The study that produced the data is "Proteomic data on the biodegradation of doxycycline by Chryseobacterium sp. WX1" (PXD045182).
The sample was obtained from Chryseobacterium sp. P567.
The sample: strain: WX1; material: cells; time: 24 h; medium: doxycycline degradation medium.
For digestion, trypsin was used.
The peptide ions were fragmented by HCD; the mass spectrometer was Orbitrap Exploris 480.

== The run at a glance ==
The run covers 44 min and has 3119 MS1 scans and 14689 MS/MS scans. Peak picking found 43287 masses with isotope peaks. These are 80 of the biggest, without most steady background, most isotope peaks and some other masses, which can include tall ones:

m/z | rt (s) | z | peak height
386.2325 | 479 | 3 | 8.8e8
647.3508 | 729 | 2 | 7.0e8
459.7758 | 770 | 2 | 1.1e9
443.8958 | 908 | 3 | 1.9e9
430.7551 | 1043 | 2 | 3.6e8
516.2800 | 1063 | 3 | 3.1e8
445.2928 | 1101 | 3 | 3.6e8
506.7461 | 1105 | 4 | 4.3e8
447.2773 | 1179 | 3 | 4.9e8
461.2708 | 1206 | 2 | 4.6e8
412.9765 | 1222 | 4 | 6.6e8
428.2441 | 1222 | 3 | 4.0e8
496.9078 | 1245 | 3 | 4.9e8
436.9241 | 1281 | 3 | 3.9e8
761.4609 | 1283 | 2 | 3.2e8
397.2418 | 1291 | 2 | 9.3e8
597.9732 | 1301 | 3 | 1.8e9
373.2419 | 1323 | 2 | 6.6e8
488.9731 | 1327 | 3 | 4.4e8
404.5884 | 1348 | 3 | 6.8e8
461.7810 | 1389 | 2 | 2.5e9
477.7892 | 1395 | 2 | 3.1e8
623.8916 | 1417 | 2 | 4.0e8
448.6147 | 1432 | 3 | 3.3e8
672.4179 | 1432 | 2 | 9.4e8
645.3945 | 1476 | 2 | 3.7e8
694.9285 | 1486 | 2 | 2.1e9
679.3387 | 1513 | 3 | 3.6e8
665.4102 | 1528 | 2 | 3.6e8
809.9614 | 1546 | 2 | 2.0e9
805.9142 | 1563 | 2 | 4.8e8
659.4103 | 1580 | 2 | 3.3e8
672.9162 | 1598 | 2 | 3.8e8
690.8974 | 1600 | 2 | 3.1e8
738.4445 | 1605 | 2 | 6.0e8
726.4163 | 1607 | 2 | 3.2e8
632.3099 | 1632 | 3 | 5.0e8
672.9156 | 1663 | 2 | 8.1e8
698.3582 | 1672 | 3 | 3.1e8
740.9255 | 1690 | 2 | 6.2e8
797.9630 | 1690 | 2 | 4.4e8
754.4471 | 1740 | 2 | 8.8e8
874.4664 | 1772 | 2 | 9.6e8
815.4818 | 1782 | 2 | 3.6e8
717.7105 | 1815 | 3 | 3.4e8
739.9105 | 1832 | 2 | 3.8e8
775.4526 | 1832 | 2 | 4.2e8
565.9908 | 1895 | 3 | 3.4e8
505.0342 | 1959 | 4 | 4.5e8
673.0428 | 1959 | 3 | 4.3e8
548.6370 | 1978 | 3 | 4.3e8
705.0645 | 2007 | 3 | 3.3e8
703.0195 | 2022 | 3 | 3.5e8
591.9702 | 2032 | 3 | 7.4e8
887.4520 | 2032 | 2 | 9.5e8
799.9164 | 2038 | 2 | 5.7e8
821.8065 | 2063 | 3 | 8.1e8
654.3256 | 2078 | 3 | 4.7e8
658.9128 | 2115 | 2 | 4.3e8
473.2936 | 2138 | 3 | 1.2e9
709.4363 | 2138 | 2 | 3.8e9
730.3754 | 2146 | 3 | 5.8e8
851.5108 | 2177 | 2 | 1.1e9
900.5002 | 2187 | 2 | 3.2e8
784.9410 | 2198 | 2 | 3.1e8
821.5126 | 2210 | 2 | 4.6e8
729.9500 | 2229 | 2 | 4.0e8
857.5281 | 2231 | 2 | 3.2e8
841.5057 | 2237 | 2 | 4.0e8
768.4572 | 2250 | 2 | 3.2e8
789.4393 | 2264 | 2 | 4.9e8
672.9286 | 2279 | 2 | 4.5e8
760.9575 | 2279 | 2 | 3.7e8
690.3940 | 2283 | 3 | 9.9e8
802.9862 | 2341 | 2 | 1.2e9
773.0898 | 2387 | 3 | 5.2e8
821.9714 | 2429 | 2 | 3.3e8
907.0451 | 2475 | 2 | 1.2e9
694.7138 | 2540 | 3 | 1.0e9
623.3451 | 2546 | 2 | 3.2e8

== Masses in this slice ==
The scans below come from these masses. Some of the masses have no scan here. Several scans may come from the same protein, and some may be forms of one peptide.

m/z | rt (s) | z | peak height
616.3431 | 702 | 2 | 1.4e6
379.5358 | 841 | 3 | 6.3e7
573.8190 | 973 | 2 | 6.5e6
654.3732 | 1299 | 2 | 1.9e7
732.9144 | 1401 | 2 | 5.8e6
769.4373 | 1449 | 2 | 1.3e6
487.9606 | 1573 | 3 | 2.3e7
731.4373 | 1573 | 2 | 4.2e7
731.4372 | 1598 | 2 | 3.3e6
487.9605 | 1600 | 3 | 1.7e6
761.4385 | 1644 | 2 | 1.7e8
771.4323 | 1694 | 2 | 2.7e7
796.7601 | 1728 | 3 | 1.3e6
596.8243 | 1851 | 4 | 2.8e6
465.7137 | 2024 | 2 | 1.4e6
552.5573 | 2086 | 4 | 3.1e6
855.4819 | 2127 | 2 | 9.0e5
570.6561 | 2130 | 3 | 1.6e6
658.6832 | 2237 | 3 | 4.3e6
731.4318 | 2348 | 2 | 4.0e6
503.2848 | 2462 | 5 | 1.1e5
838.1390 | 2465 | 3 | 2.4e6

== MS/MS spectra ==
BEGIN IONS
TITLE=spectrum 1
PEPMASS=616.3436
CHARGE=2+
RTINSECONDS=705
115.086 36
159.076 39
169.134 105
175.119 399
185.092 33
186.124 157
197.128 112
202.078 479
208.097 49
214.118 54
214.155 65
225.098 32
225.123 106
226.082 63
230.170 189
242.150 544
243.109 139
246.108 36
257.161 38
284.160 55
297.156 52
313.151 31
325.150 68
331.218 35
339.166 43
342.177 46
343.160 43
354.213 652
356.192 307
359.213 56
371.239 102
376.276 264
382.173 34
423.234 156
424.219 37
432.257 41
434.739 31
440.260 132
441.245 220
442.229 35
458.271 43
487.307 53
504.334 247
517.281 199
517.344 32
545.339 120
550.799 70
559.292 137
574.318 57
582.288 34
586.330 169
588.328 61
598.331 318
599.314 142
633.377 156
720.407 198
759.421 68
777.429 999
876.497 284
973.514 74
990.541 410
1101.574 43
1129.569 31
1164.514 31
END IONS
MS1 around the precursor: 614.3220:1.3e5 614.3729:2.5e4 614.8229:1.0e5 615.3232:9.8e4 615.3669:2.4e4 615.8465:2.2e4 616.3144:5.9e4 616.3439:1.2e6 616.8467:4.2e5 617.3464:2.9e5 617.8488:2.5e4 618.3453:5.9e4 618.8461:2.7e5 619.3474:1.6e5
Best hit: IQNVGSEQK(tmt) (0.99)
From: ABC transporter substrate-binding protein (EU348_02875, A0A411DU07, Chryseobacterium indologenes)
Matched peaks: 186.124 -> int. NV-CO, 214.118 -> int. NV, 214.155 -> a2, 225.123 -> b2-NH3, 230.170 -> intact tag, 242.150 -> b2, 243.109 -> int. QN, 339.166 -> b3-NH3, 342.177 -> int. QNV, 356.192 -> b3, 376.276 -> y1, 487.307 -> y2-NH3, 504.334 -> y2, 550.799 -> y8-H2O^2, 582.288 -> b6-NH3, 599.314 -> b6, 633.377 -> y3, 720.407 -> y4, 759.421 -> y5-H2O, 777.429 -> y5, 876.497 -> y6, 973.514 -> y7-NH3, 990.541 -> y7, 1101.574 -> y8-NH3

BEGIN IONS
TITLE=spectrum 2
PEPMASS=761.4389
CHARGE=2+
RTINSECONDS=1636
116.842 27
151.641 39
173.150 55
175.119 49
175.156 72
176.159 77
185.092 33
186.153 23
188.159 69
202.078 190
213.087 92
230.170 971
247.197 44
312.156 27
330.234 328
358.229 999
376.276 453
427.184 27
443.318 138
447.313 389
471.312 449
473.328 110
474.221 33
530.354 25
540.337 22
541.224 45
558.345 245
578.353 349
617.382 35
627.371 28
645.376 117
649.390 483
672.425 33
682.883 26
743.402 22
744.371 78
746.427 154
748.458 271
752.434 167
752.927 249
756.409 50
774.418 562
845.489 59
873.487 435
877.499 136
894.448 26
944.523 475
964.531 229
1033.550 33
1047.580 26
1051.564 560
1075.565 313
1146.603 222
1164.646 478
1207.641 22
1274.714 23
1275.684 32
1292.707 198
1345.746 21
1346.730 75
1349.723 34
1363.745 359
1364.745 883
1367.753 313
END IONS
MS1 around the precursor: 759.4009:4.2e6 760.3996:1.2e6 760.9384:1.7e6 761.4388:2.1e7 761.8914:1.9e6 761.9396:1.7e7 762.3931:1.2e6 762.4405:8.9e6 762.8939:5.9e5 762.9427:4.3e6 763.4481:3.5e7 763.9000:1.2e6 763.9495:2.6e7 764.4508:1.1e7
Best hit: (tmt)-QISSEVAMAK(tmt) (0.99)
From: Trigger factor (EU348_05580, A0A411DK03, Chryseobacterium indologenes)
Matched peaks: 230.170 -> intact tag, 330.234 -> a1, 358.229 -> b1, 376.276 -> y1, 443.318 -> a2, 447.313 -> y2, 471.312 -> b2, 530.354 -> a3, 540.337 -> b3-H2O, 558.345 -> b3, 578.353 -> y3, 617.382 -> a4, 627.371 -> b4-H2O, 645.376 -> b4, 649.390 -> y4, 746.427 -> a5, 748.458 -> y5, 752.434 -> parent-H2O^2, 752.927 -> parent-NH3^2, 756.409 -> b5-H2O, 774.418 -> b5, 845.489 -> a6, 873.487 -> b6, 877.499 -> y6, 944.523 -> b7, 964.531 -> y7, 1033.550 -> y8-H2O, 1051.564 -> y8, 1075.565 -> b8, 1146.603 -> b9, 1164.646 -> y9

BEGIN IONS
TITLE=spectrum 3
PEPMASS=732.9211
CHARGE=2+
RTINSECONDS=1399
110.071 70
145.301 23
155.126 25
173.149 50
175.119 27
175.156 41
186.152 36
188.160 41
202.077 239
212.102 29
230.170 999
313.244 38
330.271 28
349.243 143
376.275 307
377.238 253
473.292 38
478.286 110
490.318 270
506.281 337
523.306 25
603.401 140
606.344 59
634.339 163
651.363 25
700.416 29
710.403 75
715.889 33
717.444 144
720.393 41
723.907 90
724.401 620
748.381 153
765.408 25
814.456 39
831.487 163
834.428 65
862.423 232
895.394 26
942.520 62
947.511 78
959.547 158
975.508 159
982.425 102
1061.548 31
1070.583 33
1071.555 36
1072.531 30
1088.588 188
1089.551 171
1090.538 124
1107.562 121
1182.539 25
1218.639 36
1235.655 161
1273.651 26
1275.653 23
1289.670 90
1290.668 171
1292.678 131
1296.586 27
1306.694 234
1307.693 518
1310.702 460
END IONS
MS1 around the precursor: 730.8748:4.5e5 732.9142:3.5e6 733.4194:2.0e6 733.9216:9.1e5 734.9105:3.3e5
Best hit: (tmt)-FEQNNLNK(tmt) (0.90)
From: Patatin (EU348_21350, A0A411DT57, Chryseobacterium indologenes)
Matched peaks: 230.170 -> intact tag, 349.243 -> a1, 376.275 -> y1, 377.238 -> b1, 473.292 -> y2-NH3, 478.286 -> a2, 490.318 -> y2, 506.281 -> b2, 603.401 -> y3, 606.344 -> a3, 634.339 -> b3, 700.416 -> y4-NH3, 717.444 -> y4, 723.907 -> parent-H2O^2, 724.401 -> parent-NH3^2, 748.381 -> b4, 814.456 -> y5-NH3, 831.487 -> y5, 834.428 -> a5, 862.423 -> b5, 942.520 -> y6-NH3, 947.511 -> a6, 959.547 -> y6, 975.508 -> b6, 1070.583 -> y7-H2O, 1072.531 -> b7-NH3, 1088.588 -> y7, 1089.551 -> b7

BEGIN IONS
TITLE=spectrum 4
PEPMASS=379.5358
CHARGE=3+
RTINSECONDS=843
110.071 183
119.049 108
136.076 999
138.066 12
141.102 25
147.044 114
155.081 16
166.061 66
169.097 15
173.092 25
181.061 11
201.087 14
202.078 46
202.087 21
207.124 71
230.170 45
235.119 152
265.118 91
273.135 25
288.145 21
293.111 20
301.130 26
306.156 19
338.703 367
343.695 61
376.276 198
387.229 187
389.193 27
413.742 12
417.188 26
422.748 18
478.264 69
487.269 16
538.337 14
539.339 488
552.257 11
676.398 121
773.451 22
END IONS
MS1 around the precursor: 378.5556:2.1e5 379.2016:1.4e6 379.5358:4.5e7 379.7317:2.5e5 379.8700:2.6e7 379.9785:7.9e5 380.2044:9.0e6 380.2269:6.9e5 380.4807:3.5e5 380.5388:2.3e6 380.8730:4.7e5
Best hit: YEAPHYK(tmt) (0.99)
From: Trigger factor (EU348_05580, A0A411DK03, Chryseobacterium indologenes)
Matched peaks: 110.071 -> imm. H, 136.076 -> imm. Y, 141.102 -> int. AP-CO, 169.097 -> int. AP, 173.092 -> int. EA-CO, 201.087 -> int. EA, 207.124 -> int. PH-CO, 230.170 -> intact tag, 235.119 -> int. PH, 265.118 -> a2, 273.135 -> int. HY-CO, 293.111 -> b2, 301.130 -> int. HY, 306.156 -> int. APH, 338.703 -> y3^2, 376.276 -> y1, 387.229 -> y4^2, 422.748 -> y5^2, 478.264 -> y6-H2O^2, 487.269 -> y6^2, 539.339 -> y2, 676.398 -> y3, 773.451 -> y4

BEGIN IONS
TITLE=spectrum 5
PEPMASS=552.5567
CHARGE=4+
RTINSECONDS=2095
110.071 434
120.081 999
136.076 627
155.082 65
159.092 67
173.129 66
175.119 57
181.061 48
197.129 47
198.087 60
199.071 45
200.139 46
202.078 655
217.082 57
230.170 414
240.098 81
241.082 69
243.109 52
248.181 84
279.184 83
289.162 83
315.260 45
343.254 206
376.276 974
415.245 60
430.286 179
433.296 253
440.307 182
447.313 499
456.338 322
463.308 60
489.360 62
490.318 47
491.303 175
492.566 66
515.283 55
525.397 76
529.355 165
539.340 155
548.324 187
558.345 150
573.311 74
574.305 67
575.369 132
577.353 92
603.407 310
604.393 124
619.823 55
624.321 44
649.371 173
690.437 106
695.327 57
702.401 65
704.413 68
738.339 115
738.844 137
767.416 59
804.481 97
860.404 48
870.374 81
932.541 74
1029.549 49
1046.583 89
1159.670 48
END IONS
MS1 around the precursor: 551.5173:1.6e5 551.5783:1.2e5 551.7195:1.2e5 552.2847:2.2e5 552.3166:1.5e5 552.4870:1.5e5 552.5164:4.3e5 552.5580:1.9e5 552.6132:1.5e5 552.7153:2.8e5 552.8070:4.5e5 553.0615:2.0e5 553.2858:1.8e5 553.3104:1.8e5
Best hit: (tmt)-LLFSNQNIQSEEQAK(tmt) (0.99)
From: Trigger factor (EU348_05580, A0A411DK03, Chryseobacterium indologenes)
Matched peaks: 120.081 -> imm. F, 199.071 -> int. SE-H2O, 217.082 -> int. SE, 230.170 -> intact tag, 243.109 -> int. NQ, 315.260 -> a1, 343.254 -> b1, 376.276 -> y1, 430.286 -> y2-NH3, 447.313 -> y2, 456.338 -> b2, 558.345 -> y3-NH3, 575.369 -> y3, 603.407 -> b3, 690.437 -> b4, 704.413 -> y4, 804.481 -> b5, 932.541 -> b6, 1029.549 -> b7-NH3, 1046.583 -> b7, 1159.670 -> b8

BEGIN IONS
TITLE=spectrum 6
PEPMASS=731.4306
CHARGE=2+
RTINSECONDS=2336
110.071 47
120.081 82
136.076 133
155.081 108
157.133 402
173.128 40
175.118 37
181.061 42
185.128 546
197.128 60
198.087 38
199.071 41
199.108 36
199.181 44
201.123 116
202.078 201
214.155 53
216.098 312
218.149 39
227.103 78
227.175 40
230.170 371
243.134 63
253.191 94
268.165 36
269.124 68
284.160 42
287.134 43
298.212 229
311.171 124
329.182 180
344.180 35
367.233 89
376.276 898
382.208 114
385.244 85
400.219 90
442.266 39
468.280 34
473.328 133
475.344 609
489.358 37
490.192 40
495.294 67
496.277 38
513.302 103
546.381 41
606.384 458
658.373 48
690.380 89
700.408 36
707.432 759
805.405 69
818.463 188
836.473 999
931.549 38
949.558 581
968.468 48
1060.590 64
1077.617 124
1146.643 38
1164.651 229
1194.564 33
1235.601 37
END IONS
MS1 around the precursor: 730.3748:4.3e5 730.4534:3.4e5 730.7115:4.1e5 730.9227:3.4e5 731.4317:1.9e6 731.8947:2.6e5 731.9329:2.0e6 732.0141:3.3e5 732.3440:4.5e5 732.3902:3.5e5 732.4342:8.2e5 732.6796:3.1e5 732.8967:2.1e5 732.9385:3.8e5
Best hit: ALLSQIETMVK(tmt) (0.99)
From: DUF853 family protein (EG352_14145, A0AAD0YUZ5, Chryseobacterium indologenes)
Matched peaks: 157.133 -> a2, 173.128 -> int. LS-CO, 185.128 -> b2, 198.087 -> int. SQ-H2O, 199.181 -> int. LL-CO, 201.123 -> int. LS, 216.098 -> int. SQ, 227.175 -> int. LL, 230.170 -> intact tag, 243.134 -> int. IE, 298.212 -> b3, 311.171 -> int. LSQ-H2O, 329.182 -> int. LSQ, 344.180 -> int. IET, 367.233 -> b4-H2O, 376.276 -> y1, 385.244 -> b4, 442.266 -> int. LLSQ, 475.344 -> y2, 495.294 -> b5-H2O, 496.277 -> b5-NH3, 513.302 -> b5, 606.384 -> y3, 707.432 -> y4, 818.463 -> y5-H2O, 836.473 -> y5, 931.549 -> y6-H2O, 949.558 -> y6, 1060.590 -> y7-NH3, 1077.617 -> y7, 1146.643 -> y8-H2O, 1164.651 -> y8

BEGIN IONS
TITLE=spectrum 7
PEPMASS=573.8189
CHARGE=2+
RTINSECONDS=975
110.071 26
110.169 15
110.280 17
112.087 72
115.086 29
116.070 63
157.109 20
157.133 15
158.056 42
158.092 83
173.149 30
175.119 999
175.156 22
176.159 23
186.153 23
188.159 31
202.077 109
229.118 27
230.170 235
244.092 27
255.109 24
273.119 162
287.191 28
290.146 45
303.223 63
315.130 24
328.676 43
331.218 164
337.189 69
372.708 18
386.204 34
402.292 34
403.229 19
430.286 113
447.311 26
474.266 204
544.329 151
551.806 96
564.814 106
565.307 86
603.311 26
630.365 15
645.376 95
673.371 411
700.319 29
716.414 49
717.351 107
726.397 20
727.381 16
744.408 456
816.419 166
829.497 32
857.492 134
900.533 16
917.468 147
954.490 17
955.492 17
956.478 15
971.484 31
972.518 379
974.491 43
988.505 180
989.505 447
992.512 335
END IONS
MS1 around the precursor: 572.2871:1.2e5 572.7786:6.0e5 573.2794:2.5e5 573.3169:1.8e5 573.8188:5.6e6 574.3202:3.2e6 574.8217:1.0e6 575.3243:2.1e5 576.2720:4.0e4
Best hit: (tmt)-TVNEAIDR (0.99)
From: Patatin (EU348_21350, A0A411DT57, Chryseobacterium indologenes)
Matched peaks: 112.087 -> imm. R-NH3, 157.109 -> y1-H2O, 158.092 -> y1-NH3, 175.119 -> y1, 229.118 -> int. ID, 230.170 -> intact tag, 244.092 -> int. NE, 273.119 -> y2-NH3, 290.146 -> y2, 303.223 -> a1, 315.130 -> int. NEA, 331.218 -> b1, 386.204 -> y3-NH3, 402.292 -> a2, 403.229 -> y3, 430.286 -> b2, 474.266 -> y4, 544.329 -> b3, 564.814 -> parent-H2O^2, 565.307 -> parent-NH3^2, 603.311 -> y5, 645.376 -> a4, 673.371 -> b4, 700.319 -> y6-NH3, 716.414 -> a5, 717.351 -> y6, 726.397 -> b5-H2O, 727.381 -> b5-NH3, 744.408 -> b5, 816.419 -> y7, 829.497 -> a6, 857.492 -> b6, 955.492 -> b7-NH3, 972.518 -> b7

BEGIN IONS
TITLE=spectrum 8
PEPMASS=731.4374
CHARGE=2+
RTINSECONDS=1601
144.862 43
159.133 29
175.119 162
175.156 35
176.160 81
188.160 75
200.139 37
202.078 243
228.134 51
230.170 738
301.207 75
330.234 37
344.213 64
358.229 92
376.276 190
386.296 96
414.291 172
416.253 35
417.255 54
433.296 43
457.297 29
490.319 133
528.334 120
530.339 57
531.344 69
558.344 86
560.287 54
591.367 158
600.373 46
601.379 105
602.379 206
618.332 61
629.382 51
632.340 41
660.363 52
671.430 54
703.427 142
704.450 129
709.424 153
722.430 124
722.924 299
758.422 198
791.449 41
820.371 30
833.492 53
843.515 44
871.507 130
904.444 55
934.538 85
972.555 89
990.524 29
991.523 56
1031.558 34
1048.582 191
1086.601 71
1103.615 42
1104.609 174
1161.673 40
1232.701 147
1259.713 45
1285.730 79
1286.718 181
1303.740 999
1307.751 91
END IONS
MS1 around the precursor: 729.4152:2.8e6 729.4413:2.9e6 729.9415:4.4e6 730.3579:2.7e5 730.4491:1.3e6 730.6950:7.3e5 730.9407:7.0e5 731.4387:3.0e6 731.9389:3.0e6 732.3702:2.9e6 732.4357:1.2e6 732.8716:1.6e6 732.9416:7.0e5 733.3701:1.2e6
Best hit: (tmt)-NLTITAENK(tmt) (0.99)
From: Trigger factor (EU348_05580, A0A411DK03, Chryseobacterium indologenes)
Matched peaks: 230.170 -> intact tag, 344.213 -> b1, 376.276 -> y1, 457.297 -> b2, 490.319 -> y2, 558.344 -> b3, 671.430 -> b4, 722.430 -> parent-H2O^2, 722.924 -> parent-NH3^2, 791.449 -> y5, 843.515 -> b6, 972.555 -> b7, 1086.601 -> b8

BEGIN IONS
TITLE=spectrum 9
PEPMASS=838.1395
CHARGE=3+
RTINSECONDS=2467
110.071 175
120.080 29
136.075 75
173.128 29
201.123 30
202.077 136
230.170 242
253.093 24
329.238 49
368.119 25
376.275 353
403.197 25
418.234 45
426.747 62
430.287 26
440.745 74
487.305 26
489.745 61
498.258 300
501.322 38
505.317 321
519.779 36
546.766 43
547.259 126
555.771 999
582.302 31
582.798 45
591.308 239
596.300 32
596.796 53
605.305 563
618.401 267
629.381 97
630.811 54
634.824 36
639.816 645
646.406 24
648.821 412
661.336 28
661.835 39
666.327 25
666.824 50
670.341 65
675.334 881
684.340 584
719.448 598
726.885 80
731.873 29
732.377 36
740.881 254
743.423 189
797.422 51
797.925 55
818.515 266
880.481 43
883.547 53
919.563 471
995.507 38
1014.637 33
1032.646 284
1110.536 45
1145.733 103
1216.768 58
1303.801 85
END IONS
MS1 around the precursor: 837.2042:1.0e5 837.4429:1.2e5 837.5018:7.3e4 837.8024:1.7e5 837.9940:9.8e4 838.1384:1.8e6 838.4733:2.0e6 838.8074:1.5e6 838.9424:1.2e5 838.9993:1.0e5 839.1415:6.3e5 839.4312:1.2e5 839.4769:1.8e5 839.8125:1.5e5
Best hit: (tmt)-VTAQNHDDVSALLTVTLEK(tmt) (0.99)
From: Trigger factor (EU348_05580, A0A411DK03, Chryseobacterium indologenes)
Matched peaks: 110.071 -> imm. H, 173.128 -> int. TV-CO, 201.123 -> int. TV, 230.170 -> intact tag, 253.093 -> int. HD, 329.238 -> b1, 368.119 -> int. HDD, 376.275 -> y1, 430.287 -> b2, 440.745 -> b6^2, 487.305 -> y2-H2O, 489.745 -> b7-NH3^2, 498.258 -> b7^2, 501.322 -> b3, 505.317 -> y2, 546.766 -> b8-H2O^2, 547.259 -> b8-NH3^2, 555.771 -> b8^2, 596.300 -> b9-H2O^2, 596.796 -> b9-NH3^2, 605.305 -> b9^2, 618.401 -> y3, 629.381 -> b4, 639.816 -> b10-H2O^2, 648.821 -> b10^2, 675.334 -> b11-H2O^2, 684.340 -> b11^2, 719.448 -> y4, 731.873 -> b12-H2O^2, 732.377 -> b12-H2O^2 M+1, 740.881 -> b12^2, 743.423 -> b5, 797.422 -> b13^2, 797.925 -> b13^2 M+1, 818.515 -> y5, 880.481 -> b6, 919.563 -> y6, 995.507 -> b7, 1014.637 -> y7-H2O, 1032.646 -> y7, 1110.536 -> b8, 1145.733 -> y8, 1216.768 -> y9, 1303.801 -> y10

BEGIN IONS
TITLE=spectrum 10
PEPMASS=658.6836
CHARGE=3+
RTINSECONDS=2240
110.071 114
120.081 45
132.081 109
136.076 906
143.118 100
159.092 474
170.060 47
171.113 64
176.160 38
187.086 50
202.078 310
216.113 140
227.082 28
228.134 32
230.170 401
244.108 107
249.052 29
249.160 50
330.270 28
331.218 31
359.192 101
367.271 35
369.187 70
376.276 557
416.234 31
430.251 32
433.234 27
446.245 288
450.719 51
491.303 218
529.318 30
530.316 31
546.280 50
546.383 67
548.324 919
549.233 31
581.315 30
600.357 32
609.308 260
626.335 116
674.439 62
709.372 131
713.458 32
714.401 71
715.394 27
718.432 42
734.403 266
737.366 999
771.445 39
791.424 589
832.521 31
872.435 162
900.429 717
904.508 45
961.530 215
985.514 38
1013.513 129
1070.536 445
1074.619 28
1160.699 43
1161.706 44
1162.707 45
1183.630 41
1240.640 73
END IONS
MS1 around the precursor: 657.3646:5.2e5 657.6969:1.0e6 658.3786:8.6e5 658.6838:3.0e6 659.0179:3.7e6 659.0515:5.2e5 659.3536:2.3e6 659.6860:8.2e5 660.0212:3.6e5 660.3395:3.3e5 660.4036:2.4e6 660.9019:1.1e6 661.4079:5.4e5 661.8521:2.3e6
Best hit: (tmt)-TDYQYIGIGWGDK(tmt) (0.99)
From: TIGR02117 family protein (EU348_16490, A0A411DQQ2, Chryseobacterium indologenes)
Matched peaks: 136.076 -> imm. Y, 143.118 -> int. IG-CO, 159.092 -> imm. W, 171.113 -> int. IG, 216.113 -> int. GW-CO, 228.134 -> int. GIG, 230.170 -> intact tag, 244.108 -> int. GW, 331.218 -> b1, 359.192 -> y4-NH3^2, 376.276 -> y1, 446.245 -> b2, 491.303 -> y2, 530.316 -> y3-H2O, 548.324 -> y3, 581.315 -> a3, 609.308 -> b3, 709.372 -> a4, 734.403 -> y4, 737.366 -> b4, 791.424 -> y5, 872.435 -> a5, 900.429 -> b5, 904.508 -> y6, 961.530 -> y7, 985.514 -> a6, 1013.513 -> b6, 1070.536 -> b7, 1074.619 -> y8, 1183.630 -> b8, 1240.640 -> b9

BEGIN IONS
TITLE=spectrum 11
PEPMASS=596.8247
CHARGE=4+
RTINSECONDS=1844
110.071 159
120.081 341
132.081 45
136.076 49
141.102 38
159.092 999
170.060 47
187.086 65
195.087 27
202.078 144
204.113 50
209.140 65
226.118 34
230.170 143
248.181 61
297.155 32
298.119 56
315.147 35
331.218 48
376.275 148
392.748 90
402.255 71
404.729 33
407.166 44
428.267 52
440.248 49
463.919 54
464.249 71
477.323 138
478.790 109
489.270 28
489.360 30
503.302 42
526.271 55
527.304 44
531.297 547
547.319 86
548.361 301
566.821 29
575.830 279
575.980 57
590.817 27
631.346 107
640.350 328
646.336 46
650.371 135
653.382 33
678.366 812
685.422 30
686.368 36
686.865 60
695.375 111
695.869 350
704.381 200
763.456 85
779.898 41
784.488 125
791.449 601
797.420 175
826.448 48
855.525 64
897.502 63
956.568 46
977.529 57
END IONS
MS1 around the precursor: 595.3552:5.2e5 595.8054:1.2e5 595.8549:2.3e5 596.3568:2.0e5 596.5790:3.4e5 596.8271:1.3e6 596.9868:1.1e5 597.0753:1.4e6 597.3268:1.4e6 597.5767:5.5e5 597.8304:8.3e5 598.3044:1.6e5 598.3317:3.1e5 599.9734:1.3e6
Best hit: (tmt)-TAEFLWQERHTAHATK(tmt) (0.75)
Matched peaks: 110.071 -> imm. H, 120.081 -> imm. F, 159.092 -> imm. W, 230.170 -> intact tag, 315.147 -> int. WQ, 331.218 -> b1, 376.275 -> y1, 402.255 -> b2, 477.323 -> y2, 489.270 -> y7-NH3^2, 503.302 -> a3, 531.297 -> b3, 548.361 -> y3, 575.830 -> y8^2, 631.346 -> y9-H2O^2, 640.350 -> y9^2, 650.371 -> a4, 678.366 -> b4, 685.422 -> y4, 686.865 -> b9-H2O^2, 695.375 -> y10-H2O^2, 695.869 -> b9^2, 704.381 -> y10^2, 763.456 -> a5, 791.449 -> b5, 797.420 -> y11^2, 977.529 -> b6

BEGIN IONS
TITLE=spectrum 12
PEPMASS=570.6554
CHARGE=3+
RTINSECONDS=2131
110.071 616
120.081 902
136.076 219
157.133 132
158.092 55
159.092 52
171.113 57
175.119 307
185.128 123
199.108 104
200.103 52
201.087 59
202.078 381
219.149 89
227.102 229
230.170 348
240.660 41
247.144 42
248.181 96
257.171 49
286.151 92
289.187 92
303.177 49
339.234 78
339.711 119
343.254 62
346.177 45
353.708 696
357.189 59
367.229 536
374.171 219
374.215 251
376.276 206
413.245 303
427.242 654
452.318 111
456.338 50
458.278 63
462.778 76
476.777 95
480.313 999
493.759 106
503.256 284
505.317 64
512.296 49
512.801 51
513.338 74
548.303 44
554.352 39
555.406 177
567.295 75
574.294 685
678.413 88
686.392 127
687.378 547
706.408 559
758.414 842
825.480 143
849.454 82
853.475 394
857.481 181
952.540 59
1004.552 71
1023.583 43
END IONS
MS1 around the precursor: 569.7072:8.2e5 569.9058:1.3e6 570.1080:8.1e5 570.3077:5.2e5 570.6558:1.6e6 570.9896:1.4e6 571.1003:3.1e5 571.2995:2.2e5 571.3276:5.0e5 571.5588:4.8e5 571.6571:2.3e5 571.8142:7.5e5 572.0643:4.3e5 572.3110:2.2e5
Best hit: (tmt)-HLPEFVALAEAQR (0.99)
From: a variant or close relative of Patatin (EU348_21350, A0A411DT57, Chryseobacterium indologenes)
Matched peaks: 110.071 -> imm. H, 120.081 -> imm. F, 157.133 -> int. AL-CO, 158.092 -> y1-NH3, 171.113 -> int. VA, 175.119 -> y1, 185.128 -> int. AL, 199.108 -> int. PE-CO, 200.103 -> int. AQ, 201.087 -> int. AE, 219.149 -> int. FV-CO, 227.102 -> int. PE, 230.170 -> intact tag, 240.660 -> b2^2, 247.144 -> int. FV, 286.151 -> y2-NH3, 289.187 -> b3^2, 303.177 -> y2, 339.234 -> a1, 353.708 -> b4^2, 357.189 -> y3-NH3, 367.229 -> b1, 374.171 -> int. PEF, 374.215 -> y3, 427.242 -> b5^2, 452.318 -> a2, 476.777 -> b6^2, 480.313 -> b2, 503.256 -> y4, 512.296 -> b7^2, 512.801 -> b7^2 M+1, 567.295 -> y10^2, 574.294 -> y5, 678.413 -> a4, 687.378 -> y6, 706.408 -> b4, 758.414 -> y7, 825.480 -> a5, 853.475 -> b5, 857.481 -> y8, 952.540 -> b6, 1004.552 -> y9, 1023.583 -> b7

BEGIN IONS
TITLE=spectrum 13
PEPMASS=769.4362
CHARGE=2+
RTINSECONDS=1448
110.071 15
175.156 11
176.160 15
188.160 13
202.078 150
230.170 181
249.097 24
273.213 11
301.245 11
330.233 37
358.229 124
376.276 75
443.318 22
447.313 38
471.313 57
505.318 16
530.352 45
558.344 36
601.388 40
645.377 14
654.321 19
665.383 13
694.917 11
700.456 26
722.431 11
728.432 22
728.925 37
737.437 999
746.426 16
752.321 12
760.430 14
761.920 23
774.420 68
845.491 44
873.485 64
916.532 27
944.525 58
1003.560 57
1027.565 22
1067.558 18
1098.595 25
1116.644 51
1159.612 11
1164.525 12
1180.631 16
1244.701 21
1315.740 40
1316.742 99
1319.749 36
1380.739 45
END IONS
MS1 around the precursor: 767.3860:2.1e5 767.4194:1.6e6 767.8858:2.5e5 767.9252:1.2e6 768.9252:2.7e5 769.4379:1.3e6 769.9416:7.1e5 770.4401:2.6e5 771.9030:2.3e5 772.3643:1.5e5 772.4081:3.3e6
Against scan 2, the neutral mass is about 15.99 Da heavier. The peaks in common include that scan's b2, b3, b4, b5, b6, b7, y1 and y2. Moved by the same mass: that scan's y4 to 665.383, y8 to 1067.558.
Best hit: (tmt)-QISSEVAM(ox)AK(tmt) (0.99)
From: Trigger factor (EU348_05580, A0A411DK03, Chryseobacterium indologenes)
Matched peaks: 230.170 -> intact tag, 330.233 -> a1, 358.229 -> b1, 376.276 -> y1, 443.318 -> a2, 447.313 -> y2, 471.313 -> b2, 530.352 -> a3, 558.344 -> b3, 601.388 -> y4-CH4SO, 645.377 -> b4, 665.383 -> y4, 700.456 -> y5-CH4SO, 737.437 -> parent-CH4SO^2, 746.426 -> a5, 760.430 -> parent-H2O^2, 774.420 -> b5, 845.491 -> a6, 873.485 -> b6, 916.532 -> a7, 944.525 -> b7, 1003.560 -> y8-CH4SO, 1027.565 -> b8-CH4SO, 1067.558 -> y8, 1098.595 -> b9-CH4SO, 1116.644 -> y9-CH4SO

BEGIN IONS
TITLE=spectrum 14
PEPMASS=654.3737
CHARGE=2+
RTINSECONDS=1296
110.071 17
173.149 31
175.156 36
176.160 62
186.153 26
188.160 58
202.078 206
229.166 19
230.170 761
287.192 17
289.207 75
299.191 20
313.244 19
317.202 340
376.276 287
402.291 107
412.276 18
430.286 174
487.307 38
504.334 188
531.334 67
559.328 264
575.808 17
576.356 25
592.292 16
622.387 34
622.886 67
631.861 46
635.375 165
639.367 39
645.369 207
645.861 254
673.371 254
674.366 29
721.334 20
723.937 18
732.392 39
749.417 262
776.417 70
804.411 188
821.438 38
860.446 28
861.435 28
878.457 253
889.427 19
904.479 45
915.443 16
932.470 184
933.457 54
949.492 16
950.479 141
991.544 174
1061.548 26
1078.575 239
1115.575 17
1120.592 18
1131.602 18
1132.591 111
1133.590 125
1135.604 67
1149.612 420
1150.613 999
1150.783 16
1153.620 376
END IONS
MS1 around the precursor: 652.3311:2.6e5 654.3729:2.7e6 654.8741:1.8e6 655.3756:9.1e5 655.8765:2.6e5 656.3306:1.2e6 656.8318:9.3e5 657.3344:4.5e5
Best hit: (tmt)-SIENMQK(tmt) (0.99)
From: Trigger factor (EU348_05580, A0A411DK03, Chryseobacterium indologenes)
Matched peaks: 230.170 -> intact tag, 289.207 -> a1, 317.202 -> b1, 376.276 -> y1, 402.291 -> a2, 412.276 -> b2-H2O, 430.286 -> b2, 487.307 -> y2-NH3, 504.334 -> y2, 531.334 -> a3, 559.328 -> b3, 635.375 -> y3, 645.369 -> parent-H2O^2, 645.861 -> parent-NH3^2, 673.371 -> b4, 732.392 -> y4-NH3, 749.417 -> y4, 776.417 -> a5, 804.411 -> b5, 860.446 -> y5-H2O, 861.435 -> y5-NH3, 878.457 -> y5, 904.479 -> a6, 915.443 -> b6-NH3, 932.470 -> b6, 991.544 -> y6

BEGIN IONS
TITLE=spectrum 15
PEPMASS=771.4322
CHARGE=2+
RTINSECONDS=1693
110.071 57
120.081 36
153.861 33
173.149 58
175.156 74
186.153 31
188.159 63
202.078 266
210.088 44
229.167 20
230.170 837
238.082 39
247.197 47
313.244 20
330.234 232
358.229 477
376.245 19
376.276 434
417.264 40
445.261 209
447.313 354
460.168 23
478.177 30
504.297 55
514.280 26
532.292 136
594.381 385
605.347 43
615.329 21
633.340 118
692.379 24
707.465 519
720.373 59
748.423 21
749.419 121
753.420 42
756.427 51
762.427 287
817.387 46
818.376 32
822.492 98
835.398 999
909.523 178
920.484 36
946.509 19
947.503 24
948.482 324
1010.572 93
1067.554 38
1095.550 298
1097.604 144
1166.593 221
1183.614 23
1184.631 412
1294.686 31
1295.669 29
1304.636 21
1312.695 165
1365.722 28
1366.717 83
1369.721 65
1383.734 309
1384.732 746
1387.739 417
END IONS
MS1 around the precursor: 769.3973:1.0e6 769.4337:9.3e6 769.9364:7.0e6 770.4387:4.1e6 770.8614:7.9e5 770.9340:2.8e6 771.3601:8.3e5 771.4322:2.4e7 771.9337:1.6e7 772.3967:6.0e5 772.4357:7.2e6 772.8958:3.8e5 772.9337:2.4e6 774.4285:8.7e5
Best hit: (tmt)-QSSTSDIFAK(tmt) (0.99)
From: Vgr family protein (EU348_11690, A0A411DN57, Chryseobacterium indologenes)
Matched peaks: 120.081 -> imm. F, 230.170 -> intact tag, 330.234 -> a1, 358.229 -> b1, 376.276 -> y1, 417.264 -> a2, 445.261 -> b2, 447.313 -> y2, 504.297 -> a3, 514.280 -> b3-H2O, 532.292 -> b3, 594.381 -> y3, 605.347 -> a4, 615.329 -> b4-H2O, 633.340 -> b4, 692.379 -> a5, 707.465 -> y4, 720.373 -> b5, 762.427 -> parent-H2O^2, 817.387 -> b6-H2O, 818.376 -> b6-NH3, 822.492 -> y5, 835.398 -> b6, 909.523 -> y6, 920.484 -> a7, 948.482 -> b7, 1010.572 -> y7, 1067.554 -> a8, 1095.550 -> b8, 1097.604 -> y8, 1166.593 -> b9, 1184.631 -> y9

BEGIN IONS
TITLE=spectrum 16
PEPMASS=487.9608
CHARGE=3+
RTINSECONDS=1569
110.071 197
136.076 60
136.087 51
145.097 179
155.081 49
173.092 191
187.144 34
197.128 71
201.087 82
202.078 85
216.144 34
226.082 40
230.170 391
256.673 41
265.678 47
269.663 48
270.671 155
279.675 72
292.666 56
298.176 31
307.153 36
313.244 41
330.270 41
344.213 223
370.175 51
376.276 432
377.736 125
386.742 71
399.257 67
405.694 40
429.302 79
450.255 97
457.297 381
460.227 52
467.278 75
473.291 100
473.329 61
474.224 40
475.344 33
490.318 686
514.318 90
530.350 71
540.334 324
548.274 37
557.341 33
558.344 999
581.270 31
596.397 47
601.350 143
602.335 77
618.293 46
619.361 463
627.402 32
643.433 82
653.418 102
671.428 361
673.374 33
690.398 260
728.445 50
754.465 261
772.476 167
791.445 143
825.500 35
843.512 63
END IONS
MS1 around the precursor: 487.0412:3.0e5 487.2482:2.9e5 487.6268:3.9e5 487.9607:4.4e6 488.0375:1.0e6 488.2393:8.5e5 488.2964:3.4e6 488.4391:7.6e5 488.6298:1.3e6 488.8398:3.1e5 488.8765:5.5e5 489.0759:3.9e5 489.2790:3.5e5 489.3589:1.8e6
The same neutral mass as scan 8, in a different charge state. Recurring here: scan 8's b1, b2, b3, b4, b6, y1, y2 and y5.
Best hit: (tmt)-NLTITAENK(tmt) (0.99)
From: Trigger factor (EU348_05580, A0A411DK03, Chryseobacterium indologenes)
Matched peaks: 145.097 -> int. TA-CO, 155.081 -> int. TA-H2O, 173.092 -> int. TA, 201.087 -> int. AE, 230.170 -> intact tag, 344.213 -> b1, 376.276 -> y1, 429.302 -> a2, 457.297 -> b2, 473.291 -> y2-NH3, 490.318 -> y2, 530.350 -> a3, 540.334 -> b3-H2O, 558.344 -> b3, 601.350 -> y3-H2O, 602.335 -> y3-NH3, 619.361 -> y3, 643.433 -> a4, 653.418 -> b4-H2O, 671.428 -> b4, 673.374 -> y4-NH3, 690.398 -> y4, 754.465 -> b5-H2O, 772.476 -> b5, 791.445 -> y5, 825.500 -> b6-H2O, 843.512 -> b6

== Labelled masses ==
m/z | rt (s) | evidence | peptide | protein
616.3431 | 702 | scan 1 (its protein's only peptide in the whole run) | IQNVGSEQK(tmt) | ABC transporter substrate-binding protein (A0A411DU07) (rests on one peptide)
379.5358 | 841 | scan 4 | YEAPHYK(tmt) | Trigger factor (A0A411DK03)
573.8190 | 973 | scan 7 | (tmt)-TVNEAIDR | Patatin (A0A411DT57)
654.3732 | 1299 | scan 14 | (tmt)-SIENMQK(tmt) | Trigger factor (A0A411DK03)
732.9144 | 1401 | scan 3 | (tmt)-FEQNNLNK(tmt) | Patatin (A0A411DT57)
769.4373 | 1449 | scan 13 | (tmt)-QISSEVAM(ox)AK(tmt) | Trigger factor (A0A411DK03)
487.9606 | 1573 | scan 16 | (tmt)-NLTITAENK(tmt) | Trigger factor (A0A411DK03)
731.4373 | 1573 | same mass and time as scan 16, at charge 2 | (tmt)-NLTITAENK(tmt) | Trigger factor (A0A411DK03)
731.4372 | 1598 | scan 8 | (tmt)-NLTITAENK(tmt) | Trigger factor (A0A411DK03)
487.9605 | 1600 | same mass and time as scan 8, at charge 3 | (tmt)-NLTITAENK(tmt) | Trigger factor (A0A411DK03)
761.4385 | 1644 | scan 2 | (tmt)-QISSEVAMAK(tmt) | Trigger factor (A0A411DK03)
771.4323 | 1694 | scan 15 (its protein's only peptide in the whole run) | (tmt)-QSSTSDIFAK(tmt) | Vgr family protein (A0A411DN57) (rests on one peptide)
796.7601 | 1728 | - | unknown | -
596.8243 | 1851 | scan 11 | (tmt)-TAEFLWQERHTAHATK(tmt) (uncertain) | -
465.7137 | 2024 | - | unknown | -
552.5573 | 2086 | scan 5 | (tmt)-LLFSNQNIQSEEQAK(tmt) | Trigger factor (A0A411DK03)
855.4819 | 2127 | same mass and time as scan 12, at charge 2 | (tmt)-HLPEFVALAEAQR | a variant or close relative of Patatin (A0A411DT57)
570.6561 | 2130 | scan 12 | (tmt)-HLPEFVALAEAQR | a variant or close relative of Patatin (A0A411DT57)
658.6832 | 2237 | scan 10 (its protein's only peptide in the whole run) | (tmt)-TDYQYIGIGWGDK(tmt) | TIGR02117 family protein (A0A411DQQ2) (rests on one peptide)
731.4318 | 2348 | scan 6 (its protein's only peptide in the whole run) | ALLSQIETMVK(tmt) | DUF853 family protein (A0AAD0YUZ5) (rests on one peptide)
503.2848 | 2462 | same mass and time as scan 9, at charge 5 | (tmt)-VTAQNHDDVSALLTVTLEK(tmt) | Trigger factor (A0A411DK03)
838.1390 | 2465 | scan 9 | (tmt)-VTAQNHDDVSALLTVTLEK(tmt) | Trigger factor (A0A411DK03)

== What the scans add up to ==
- Scans 2, 4, 5, 8, 9, 13, 14 and 16: 6 peptides of Trigger factor (EU348_05580, A0A411DK03, Chryseobacterium indologenes). These scans cover residues 3-21, 124-130, 141-147, 186-194, 321-335 and 408-417 of its 444 residues.
- Scans 3, 7 and 12: 3 peptides of Patatin (EU348_21350, A0A411DT57, Chryseobacterium indologenes) or of its close relatives.